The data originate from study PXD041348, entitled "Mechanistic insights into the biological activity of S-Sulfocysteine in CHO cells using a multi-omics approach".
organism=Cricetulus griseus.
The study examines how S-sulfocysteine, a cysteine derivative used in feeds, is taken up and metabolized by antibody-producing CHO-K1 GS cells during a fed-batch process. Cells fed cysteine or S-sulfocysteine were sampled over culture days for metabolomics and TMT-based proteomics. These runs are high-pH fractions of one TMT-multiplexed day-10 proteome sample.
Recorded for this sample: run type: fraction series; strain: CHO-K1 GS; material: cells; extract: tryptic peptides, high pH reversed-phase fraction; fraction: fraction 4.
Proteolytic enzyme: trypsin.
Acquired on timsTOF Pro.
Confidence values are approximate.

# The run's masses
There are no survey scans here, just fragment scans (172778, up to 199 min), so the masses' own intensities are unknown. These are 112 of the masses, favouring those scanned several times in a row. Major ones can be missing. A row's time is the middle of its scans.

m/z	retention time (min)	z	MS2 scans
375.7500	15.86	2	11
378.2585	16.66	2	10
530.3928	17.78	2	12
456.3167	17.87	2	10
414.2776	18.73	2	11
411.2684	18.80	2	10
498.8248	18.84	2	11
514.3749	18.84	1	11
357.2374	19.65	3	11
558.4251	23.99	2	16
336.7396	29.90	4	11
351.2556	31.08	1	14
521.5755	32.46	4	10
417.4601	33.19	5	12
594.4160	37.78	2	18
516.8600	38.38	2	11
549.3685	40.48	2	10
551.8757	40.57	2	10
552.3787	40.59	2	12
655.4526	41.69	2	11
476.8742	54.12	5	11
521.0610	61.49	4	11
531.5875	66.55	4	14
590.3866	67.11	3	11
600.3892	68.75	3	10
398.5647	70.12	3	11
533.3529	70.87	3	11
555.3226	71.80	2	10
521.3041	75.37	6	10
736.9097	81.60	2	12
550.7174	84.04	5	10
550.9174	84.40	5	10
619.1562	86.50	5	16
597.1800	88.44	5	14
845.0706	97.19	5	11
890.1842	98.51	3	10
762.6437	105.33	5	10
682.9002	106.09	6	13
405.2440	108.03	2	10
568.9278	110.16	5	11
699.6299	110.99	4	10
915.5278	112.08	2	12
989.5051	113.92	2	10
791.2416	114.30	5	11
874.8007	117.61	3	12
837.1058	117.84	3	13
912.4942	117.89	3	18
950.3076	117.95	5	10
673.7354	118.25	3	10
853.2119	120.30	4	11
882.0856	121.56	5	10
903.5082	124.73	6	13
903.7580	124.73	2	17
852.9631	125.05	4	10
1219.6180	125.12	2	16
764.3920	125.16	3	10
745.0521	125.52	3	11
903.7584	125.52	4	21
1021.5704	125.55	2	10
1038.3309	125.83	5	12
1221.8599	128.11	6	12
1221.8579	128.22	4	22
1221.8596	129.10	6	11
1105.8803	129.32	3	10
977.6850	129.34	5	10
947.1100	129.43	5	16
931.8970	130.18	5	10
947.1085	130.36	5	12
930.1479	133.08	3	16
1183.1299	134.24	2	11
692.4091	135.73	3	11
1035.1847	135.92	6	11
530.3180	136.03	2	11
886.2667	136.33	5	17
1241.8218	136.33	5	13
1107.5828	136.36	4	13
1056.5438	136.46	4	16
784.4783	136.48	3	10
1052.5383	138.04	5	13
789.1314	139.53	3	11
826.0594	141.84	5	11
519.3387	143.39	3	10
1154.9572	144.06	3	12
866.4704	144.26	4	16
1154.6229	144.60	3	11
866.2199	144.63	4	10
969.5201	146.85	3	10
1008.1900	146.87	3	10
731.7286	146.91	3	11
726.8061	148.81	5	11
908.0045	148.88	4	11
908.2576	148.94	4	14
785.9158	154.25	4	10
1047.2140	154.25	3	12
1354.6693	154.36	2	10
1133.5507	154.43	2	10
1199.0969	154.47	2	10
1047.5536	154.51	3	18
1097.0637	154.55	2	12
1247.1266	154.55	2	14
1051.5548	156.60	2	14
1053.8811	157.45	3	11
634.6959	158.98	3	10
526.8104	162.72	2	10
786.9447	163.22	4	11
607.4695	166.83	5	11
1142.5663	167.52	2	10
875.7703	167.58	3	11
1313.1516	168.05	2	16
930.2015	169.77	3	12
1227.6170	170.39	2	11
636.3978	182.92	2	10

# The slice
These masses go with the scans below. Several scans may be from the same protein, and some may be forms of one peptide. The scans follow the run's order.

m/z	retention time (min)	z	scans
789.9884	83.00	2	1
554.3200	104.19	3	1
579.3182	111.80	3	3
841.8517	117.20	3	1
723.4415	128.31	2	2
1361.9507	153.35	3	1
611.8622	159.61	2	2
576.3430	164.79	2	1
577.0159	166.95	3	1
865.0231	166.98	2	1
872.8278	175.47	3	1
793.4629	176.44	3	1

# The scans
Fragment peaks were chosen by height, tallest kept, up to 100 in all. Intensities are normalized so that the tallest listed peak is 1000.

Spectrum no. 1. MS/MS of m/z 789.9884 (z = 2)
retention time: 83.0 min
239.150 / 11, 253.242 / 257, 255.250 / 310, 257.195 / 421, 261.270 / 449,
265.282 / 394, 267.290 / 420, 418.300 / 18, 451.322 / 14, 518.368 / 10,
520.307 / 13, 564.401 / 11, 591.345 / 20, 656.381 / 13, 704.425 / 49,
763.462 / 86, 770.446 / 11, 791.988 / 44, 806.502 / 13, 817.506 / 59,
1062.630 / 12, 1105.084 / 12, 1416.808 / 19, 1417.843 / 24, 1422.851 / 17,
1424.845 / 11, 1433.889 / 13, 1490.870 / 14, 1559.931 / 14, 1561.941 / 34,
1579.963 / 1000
Identified fragments: y1 451.322; y2 564.401; y4 806.502; y6 1062.630; b1 418.300
Likeliest peptide: [+304.2071]-LVQQNQLK[+304.2071] (high)

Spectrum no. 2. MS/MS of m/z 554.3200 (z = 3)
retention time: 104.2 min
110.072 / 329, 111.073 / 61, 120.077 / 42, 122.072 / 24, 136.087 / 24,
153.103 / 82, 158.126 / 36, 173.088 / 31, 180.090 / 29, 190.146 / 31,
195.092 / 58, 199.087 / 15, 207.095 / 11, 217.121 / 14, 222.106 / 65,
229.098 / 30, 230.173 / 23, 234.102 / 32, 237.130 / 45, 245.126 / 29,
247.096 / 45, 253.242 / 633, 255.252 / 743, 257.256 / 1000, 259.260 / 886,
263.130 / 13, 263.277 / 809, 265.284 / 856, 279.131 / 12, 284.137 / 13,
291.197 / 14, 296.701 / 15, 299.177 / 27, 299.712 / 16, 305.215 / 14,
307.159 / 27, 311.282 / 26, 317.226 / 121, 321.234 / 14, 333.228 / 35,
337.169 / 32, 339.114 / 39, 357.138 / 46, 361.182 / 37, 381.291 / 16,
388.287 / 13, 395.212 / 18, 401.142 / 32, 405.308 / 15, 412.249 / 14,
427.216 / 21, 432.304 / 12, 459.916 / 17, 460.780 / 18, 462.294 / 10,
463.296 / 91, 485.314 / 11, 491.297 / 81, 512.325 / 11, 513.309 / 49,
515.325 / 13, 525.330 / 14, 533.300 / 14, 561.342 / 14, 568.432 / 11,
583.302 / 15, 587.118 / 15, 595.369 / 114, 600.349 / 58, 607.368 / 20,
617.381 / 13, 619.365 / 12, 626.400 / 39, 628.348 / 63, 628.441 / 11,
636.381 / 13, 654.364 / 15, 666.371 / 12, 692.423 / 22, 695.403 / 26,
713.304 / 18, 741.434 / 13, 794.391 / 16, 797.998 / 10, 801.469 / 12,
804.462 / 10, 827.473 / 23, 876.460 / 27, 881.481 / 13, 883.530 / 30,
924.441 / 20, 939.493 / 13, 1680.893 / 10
Identified fragments: y3 595.369; y4 692.423; b1 491.297; b2 628.348; b3 741.434; a1 463.296; a2 600.349; imm. H 110.072; tag ion 305.215
Likeliest peptide: [+304.2071]-WHIPMPSGK[+304.2071] (high)

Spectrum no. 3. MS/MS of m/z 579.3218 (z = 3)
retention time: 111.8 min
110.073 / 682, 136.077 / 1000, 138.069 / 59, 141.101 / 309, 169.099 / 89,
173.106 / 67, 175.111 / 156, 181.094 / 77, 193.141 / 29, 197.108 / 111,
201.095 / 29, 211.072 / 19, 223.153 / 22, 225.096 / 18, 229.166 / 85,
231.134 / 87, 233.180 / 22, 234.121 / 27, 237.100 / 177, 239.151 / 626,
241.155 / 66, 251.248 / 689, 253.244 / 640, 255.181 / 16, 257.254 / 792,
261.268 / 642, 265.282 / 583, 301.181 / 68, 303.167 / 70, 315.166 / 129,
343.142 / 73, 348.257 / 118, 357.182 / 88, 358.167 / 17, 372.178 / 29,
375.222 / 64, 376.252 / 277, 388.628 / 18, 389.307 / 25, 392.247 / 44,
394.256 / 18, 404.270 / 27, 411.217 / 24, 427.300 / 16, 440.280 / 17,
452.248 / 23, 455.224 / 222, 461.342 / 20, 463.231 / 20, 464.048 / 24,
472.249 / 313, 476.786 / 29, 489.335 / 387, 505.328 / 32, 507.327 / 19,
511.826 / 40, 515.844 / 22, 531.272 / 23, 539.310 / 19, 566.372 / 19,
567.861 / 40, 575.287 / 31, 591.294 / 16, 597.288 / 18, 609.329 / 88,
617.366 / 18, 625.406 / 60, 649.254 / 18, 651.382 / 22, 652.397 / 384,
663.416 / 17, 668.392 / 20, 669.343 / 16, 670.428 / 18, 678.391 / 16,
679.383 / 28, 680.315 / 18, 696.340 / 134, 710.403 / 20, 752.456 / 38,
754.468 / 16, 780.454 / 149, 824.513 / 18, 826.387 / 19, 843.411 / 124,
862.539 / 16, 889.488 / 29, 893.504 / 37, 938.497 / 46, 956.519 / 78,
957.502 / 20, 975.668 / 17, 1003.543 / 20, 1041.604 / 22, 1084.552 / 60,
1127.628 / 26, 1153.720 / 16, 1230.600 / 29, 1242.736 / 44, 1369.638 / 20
Identified fragments: y4 472.249; y6 696.340; y7 843.411; y9 1084.552; b1 376.252; b2 489.335; b3 652.397; b4 780.454; b7 1127.628; y3-H2O 357.182; y3-NH3 358.167; y4-NH3 455.224; y5-H2O 591.294; y7-NH3 826.387; y10-NH3 1230.600; a1 348.257; a2 461.342; a4 752.456; imm. H 110.073; imm. Y 136.077
Likeliest peptide: [+304.2071]-ALYQLFSHPAER (very high)

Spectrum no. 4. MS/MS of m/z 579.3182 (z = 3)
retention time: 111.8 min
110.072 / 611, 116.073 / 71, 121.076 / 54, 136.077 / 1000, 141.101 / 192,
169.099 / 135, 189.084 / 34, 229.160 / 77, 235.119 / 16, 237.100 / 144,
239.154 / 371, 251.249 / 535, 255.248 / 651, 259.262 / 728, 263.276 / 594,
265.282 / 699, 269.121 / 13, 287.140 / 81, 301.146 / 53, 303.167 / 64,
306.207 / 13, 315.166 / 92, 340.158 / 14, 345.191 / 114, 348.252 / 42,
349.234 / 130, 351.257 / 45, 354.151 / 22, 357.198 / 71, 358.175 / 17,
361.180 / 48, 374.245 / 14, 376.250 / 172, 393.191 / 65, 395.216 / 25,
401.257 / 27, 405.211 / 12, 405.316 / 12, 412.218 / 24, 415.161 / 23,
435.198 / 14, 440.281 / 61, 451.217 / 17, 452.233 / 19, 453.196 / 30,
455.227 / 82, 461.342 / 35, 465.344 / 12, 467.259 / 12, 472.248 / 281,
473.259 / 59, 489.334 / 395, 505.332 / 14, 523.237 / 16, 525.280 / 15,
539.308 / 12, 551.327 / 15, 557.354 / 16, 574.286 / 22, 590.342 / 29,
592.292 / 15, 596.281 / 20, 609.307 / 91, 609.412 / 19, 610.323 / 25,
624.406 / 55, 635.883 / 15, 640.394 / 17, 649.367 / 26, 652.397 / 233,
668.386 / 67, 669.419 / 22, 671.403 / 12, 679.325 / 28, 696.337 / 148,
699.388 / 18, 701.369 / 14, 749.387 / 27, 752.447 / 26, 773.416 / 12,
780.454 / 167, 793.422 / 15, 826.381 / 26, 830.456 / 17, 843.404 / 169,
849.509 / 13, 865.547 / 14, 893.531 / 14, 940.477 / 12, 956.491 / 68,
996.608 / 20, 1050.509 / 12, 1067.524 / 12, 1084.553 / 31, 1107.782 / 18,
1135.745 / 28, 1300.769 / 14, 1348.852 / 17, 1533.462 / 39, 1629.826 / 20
The same precursor as scan 3 and at about the same time. Shared peaks include that scan's b1, b2, b3, b4, y4, y6, y7 and y9.
Identified fragments: y4 472.248; y5 609.307; y6 696.337; y7 843.404; y8 956.491; y9 1084.553; b1 376.250; b2 489.334; b3 652.397; b4 780.454; b5 893.531; y3-NH3 358.175; y4-NH3 455.227; y6-NH3++ 340.158; y7-NH3 826.381; y9-NH3 1067.524; a1 348.252; a2 461.342; a3 624.406; a5 865.547; internal LYQ 405.211; internal HPAE 435.198; imm. H 110.072; imm. Y 136.077
Likeliest peptide: [+304.2071]-ALYQLFSHPAER (very high)

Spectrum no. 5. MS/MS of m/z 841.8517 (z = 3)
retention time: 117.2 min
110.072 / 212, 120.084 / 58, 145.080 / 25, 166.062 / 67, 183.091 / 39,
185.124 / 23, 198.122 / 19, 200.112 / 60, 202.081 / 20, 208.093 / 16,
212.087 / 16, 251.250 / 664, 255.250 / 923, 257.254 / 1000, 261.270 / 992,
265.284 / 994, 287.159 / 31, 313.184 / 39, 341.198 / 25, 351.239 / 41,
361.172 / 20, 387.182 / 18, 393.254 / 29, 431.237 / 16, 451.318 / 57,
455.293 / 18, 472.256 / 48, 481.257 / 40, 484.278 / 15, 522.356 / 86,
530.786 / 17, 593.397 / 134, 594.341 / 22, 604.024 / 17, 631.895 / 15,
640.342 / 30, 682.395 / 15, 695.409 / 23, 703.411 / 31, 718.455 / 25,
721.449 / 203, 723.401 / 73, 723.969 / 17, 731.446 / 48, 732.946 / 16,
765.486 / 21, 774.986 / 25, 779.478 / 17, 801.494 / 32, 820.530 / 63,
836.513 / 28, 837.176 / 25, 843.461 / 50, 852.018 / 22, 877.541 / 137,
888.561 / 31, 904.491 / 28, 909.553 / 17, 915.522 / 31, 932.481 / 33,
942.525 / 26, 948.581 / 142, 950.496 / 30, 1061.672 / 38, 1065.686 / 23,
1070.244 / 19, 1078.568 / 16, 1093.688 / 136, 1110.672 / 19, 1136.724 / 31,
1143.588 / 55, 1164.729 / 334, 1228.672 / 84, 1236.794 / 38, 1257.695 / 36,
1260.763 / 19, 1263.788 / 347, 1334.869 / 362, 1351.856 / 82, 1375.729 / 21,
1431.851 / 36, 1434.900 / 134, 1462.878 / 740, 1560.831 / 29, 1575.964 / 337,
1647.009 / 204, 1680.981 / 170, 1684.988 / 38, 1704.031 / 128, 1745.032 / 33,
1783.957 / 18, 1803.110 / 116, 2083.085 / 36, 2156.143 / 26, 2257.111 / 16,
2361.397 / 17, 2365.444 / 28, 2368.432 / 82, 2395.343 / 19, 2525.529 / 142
Identified fragments: y1 451.318; y2 522.356; y3 593.397; y4 721.449; y5 820.530; y6 877.541; y7 948.581; y8 1061.672; y10 1260.763; b3 909.553; b3++ 455.293; b5 1093.688; b6 1164.729; b7 1263.788; b9 1462.878; b10 1575.964; b11 1647.009; b12 1704.031; b13 1803.110; b10-H2O++ 779.478; a5 1065.686; a6 1136.724; a9 1434.900
Likeliest peptide: [+304.2071]-K[+304.2071]GDALAVAQLAGVQAAK[+304.2071] (very high)

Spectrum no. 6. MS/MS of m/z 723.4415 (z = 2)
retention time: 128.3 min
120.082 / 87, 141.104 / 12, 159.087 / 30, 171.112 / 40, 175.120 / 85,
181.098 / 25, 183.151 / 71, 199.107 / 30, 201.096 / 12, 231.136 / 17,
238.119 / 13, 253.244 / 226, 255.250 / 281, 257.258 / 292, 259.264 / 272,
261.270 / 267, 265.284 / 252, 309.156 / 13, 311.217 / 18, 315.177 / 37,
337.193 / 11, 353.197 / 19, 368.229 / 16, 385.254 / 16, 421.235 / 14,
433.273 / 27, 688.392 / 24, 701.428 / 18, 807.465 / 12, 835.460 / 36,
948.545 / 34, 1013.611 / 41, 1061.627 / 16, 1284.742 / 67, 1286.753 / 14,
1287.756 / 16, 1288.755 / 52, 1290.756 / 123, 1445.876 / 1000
Identified fragments: y1 175.120; y3 385.254; y9 1013.611; b2 433.273; b5 688.392; b6 835.460; b7 948.545; b8 1061.627; y3-NH3 368.229; a6 807.465; p 1445.876; imm. F 120.082
Likeliest peptide: [+304.2071]-GAPTGFILPIR (high)

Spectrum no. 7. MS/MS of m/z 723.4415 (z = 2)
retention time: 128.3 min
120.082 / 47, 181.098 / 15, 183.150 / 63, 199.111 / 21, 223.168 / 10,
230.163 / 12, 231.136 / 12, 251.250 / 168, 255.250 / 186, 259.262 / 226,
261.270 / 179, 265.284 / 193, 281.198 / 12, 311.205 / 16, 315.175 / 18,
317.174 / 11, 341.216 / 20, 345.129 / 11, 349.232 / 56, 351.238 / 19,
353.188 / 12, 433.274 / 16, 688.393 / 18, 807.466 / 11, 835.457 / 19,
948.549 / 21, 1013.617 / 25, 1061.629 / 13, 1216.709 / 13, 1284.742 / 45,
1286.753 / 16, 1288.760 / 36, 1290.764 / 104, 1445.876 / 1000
The same precursor as scan 6 and at about the same time. Recurring here: scan 6's b2, b5, b6, b7, b8 and y9.
Identified fragments: y9 1013.617; b2 433.274; b5 688.393; b6 835.457; b7 948.549; b8 1061.629; a6 807.466; p 1445.876; imm. F 120.082
Likeliest peptide: [+304.2071]-GAPTGFILPIR (high)

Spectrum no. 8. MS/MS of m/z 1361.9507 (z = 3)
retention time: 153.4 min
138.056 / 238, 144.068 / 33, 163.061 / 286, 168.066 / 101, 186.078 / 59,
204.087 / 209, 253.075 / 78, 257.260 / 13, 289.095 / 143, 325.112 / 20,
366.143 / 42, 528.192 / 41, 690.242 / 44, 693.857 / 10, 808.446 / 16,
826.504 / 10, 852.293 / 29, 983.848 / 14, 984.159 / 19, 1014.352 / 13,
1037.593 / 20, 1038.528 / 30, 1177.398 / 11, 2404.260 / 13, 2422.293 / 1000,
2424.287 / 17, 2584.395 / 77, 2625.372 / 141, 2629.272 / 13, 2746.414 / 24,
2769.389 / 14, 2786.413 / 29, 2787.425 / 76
Identified fragments: none made
Likeliest peptide: no confident match

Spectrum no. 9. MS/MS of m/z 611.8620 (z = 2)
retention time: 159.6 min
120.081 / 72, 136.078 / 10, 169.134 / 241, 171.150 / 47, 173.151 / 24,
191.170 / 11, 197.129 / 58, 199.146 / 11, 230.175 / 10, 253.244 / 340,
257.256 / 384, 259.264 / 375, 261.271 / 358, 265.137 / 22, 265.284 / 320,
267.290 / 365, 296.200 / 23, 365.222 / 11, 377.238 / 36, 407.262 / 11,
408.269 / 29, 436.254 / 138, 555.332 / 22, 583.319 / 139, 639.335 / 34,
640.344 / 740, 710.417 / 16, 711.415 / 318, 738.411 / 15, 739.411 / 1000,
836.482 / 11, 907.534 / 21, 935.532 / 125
Identified fragments: b1 436.254; b2 583.319; b3 640.344; b4 739.411; b6 935.532; a2 555.332; a4 711.415; a6 907.534; internal VP-CO 169.134; internal VP 197.129; imm. F 120.081
Likeliest peptide: [+304.2071]-MFGVPVVVA (very high)

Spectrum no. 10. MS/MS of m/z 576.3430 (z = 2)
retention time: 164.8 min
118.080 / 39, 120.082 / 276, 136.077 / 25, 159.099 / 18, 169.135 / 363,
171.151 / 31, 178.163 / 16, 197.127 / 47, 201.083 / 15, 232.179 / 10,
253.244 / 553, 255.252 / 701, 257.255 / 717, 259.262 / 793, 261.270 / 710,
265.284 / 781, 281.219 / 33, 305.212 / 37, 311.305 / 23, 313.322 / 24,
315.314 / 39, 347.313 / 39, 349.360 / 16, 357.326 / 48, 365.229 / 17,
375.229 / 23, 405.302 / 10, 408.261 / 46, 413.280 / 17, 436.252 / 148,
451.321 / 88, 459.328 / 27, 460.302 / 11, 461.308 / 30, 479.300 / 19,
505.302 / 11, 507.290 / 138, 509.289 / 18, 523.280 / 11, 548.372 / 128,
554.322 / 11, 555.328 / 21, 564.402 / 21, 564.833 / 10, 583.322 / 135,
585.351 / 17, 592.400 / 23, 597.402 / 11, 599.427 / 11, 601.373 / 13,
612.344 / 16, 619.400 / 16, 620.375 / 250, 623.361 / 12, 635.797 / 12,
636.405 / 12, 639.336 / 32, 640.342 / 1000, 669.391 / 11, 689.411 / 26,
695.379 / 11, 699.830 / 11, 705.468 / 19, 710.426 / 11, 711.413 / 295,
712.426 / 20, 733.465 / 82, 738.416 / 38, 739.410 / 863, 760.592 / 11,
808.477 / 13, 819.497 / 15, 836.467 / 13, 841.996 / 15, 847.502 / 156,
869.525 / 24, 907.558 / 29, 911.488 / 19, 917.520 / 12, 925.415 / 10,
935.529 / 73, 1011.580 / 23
Relative to scan 9, this peptide measures about 71.04 Da lighter. Shared peaks include scan 9's b1, b2, b3, b4 and b6.
Identified fragments: y4 413.280; b1 436.252; b2 583.322; b3 640.342; b4 739.410; b5 836.467; b6 935.529; b6-H2O 917.520; a1 408.261; a2 555.328; a3 612.344; a4 711.413; imm. F 120.082; tag ion 305.212
Likeliest peptide: [+304.2071]-MFGVPVVV (high)

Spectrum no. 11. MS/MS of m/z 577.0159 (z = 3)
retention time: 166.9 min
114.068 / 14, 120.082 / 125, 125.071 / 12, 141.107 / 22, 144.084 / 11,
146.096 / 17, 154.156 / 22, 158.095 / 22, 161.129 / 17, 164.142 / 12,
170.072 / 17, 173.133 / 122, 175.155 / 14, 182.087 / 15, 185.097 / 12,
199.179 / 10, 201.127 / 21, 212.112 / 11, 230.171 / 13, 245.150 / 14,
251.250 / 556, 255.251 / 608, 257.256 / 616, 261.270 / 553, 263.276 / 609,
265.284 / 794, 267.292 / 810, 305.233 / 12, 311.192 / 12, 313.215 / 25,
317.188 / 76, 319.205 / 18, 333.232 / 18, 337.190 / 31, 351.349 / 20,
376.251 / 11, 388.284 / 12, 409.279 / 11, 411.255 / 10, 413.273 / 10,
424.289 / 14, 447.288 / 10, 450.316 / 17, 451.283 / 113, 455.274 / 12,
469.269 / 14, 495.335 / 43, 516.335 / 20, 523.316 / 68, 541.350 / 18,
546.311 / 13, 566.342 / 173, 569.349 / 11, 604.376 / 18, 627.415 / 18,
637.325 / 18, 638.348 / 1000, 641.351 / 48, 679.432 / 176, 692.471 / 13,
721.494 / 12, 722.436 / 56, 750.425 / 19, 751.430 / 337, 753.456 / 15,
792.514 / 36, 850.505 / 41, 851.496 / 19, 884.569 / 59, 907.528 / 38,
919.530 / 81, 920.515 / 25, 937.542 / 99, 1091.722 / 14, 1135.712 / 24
Identified fragments: y2 566.342; y3 679.432; y4 792.514; b2 523.316; b3 638.348; b4 751.430; b5 850.505; b6 937.542; b6-H2O 919.530; a1 424.289; internal IVSI 413.273; imm. F 120.082
Likeliest peptide: [+304.2071]-FADIVSILDK[+304.2071] (very high)

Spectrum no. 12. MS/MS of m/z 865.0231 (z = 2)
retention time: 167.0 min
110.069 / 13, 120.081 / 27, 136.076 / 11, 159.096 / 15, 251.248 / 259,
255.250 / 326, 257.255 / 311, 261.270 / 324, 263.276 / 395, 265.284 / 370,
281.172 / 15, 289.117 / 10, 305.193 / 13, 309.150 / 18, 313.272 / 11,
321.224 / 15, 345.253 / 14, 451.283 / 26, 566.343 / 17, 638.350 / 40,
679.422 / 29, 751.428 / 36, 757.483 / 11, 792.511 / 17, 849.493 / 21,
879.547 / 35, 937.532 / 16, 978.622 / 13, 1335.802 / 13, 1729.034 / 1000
The same neutral mass as scan 11, at another charge and at about the same time. Recurring here: scan 11's b3, b4, b6, y2, y3 and y4.
Identified fragments: y2 566.343; y3 679.422; y4 792.511; y5 879.547; y6 978.622; b3 638.350; b4 751.428; b6 937.532; p 1729.034; imm. F 120.081
Likeliest peptide: [+304.2071]-FADIVSILDK[+304.2071] (high)

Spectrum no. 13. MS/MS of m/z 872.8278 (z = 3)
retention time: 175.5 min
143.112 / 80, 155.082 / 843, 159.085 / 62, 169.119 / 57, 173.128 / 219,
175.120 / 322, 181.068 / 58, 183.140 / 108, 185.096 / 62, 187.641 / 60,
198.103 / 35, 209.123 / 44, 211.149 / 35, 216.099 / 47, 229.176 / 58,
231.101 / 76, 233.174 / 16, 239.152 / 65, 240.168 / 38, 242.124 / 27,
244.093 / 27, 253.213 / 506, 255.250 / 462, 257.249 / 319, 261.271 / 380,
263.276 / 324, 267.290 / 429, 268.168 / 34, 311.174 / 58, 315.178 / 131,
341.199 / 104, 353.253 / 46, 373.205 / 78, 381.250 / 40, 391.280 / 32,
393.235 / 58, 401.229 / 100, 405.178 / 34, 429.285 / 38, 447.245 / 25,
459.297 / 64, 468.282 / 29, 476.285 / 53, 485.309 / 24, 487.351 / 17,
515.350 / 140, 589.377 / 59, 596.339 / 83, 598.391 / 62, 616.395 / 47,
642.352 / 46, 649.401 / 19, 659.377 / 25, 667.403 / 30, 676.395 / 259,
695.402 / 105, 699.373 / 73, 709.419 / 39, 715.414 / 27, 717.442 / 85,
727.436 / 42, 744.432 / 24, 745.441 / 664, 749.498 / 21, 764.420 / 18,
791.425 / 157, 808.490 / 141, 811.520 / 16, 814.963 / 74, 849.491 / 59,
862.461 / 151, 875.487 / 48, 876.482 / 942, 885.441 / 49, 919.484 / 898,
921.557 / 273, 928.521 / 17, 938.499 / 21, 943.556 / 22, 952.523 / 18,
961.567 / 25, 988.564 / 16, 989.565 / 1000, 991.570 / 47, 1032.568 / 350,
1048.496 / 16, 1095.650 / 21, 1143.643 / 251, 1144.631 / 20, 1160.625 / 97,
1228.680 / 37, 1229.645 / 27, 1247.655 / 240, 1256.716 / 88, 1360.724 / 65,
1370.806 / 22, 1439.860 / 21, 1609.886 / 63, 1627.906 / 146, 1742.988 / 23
Identified fragments: y1 175.120; y4 476.285; y6 676.395; y7 791.425; y8 862.461; y9 919.484; y10 1032.568; y11 1160.625; y12 1247.655; y13 1360.724; y16 1627.906; b2 515.350; b3 616.395; b4 745.441; b5 876.482; b6 989.565; b8 1143.643; b9 1256.716; y6-NH3 659.377; y12-H2O 1229.645; y16-H2O 1609.886; b3-H2O 598.391; b4-H2O 727.436; a2 487.351; a4 717.442; a6 961.567; internal PG 155.082; internal SQ 216.099; internal GAD 244.093; internal LPGI 381.250; internal PGILS 468.282; internal PGILSQ 596.339
Likeliest peptide: [+304.2071]-PITEMLPGILSQLGADSLTSLR (very high)

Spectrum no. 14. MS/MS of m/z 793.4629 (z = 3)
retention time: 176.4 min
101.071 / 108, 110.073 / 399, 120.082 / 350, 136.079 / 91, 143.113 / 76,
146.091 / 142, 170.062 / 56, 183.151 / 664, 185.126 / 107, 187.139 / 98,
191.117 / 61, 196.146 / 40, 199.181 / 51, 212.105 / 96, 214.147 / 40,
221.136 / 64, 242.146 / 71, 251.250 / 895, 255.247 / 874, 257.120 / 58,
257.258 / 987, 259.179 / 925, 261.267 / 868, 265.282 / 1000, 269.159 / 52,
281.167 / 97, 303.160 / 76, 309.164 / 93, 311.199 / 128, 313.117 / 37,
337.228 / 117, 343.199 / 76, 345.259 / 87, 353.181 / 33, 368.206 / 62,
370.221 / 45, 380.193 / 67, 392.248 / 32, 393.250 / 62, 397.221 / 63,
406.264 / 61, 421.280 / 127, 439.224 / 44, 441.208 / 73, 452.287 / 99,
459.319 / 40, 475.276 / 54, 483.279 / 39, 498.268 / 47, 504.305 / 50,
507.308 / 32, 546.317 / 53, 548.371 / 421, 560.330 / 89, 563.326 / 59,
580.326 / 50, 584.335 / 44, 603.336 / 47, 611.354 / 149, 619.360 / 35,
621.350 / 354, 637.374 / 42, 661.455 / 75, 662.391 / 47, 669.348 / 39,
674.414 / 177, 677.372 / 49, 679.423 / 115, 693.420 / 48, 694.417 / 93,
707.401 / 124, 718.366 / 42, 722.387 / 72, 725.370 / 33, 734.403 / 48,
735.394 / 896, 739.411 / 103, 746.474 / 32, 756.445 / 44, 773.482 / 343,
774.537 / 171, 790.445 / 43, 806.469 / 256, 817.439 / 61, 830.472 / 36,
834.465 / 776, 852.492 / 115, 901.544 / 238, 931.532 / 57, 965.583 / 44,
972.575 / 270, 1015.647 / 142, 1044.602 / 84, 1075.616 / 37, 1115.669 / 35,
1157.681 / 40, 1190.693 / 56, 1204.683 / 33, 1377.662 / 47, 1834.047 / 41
Identified fragments: none made
Likeliest peptide: unidentified

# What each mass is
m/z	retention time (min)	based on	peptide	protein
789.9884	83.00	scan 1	[+304.2071]-LVQQNQLK[+304.2071]	Mocs1
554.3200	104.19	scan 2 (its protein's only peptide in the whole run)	[+304.2071]-WHIPMPSGK[+304.2071]	Tmem87a (rests on one peptide)
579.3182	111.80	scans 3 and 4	[+304.2071]-ALYQLFSHPAER	Tmem231
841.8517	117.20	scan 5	[+304.2071]-K[+304.2071]GDALAVAQLAGVQAAK[+304.2071]	Mocs1
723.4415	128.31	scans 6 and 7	[+304.2071]-GAPTGFILPIR	C-1-tetrahydrofolate synthase, cytoplasmic (A0A061HZ51)
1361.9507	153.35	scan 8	no label	-
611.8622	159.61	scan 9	[+304.2071]-MFGVPVVVA	C-1-tetrahydrofolate synthase, cytoplasmic (A0A061HZ51)
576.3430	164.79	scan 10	[+304.2071]-MFGVPVVV	C-1-tetrahydrofolate synthase, cytoplasmic (A0A061HZ51)
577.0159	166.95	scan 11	[+304.2071]-FADIVSILDK[+304.2071]	a variant or close relative of Ephrin type-A receptor 6 (G3I0L1)
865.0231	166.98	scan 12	[+304.2071]-FADIVSILDK[+304.2071]	a variant or close relative of Ephrin type-A receptor 6 (G3I0L1)
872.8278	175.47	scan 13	[+304.2071]-PITEMLPGILSQLGADSLTSLR	Ephrin type-A receptor 6 (G3I0L1)
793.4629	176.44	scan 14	no label	-

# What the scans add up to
- Scans 1 and 5: 2 peptides of Molybdenum cofactor biosynthesis protein 1 (Mocs1, A0A8C2MQC8). These scans cover residues 521-545 of its 636 residues.
- Scans 6, 7, 9 and 10: 3 peptides of C-1-tetrahydrofolate synthase, cytoplasmic (H671_5g14786, A0A061HZ51). These scans cover residues 759-767 and 891-901 of its 947 residues.
- Scans 11, 12 and 13: 2 peptides of Ephrin type-A receptor 6 (I79_016899, G3I0L1) or of its close relatives.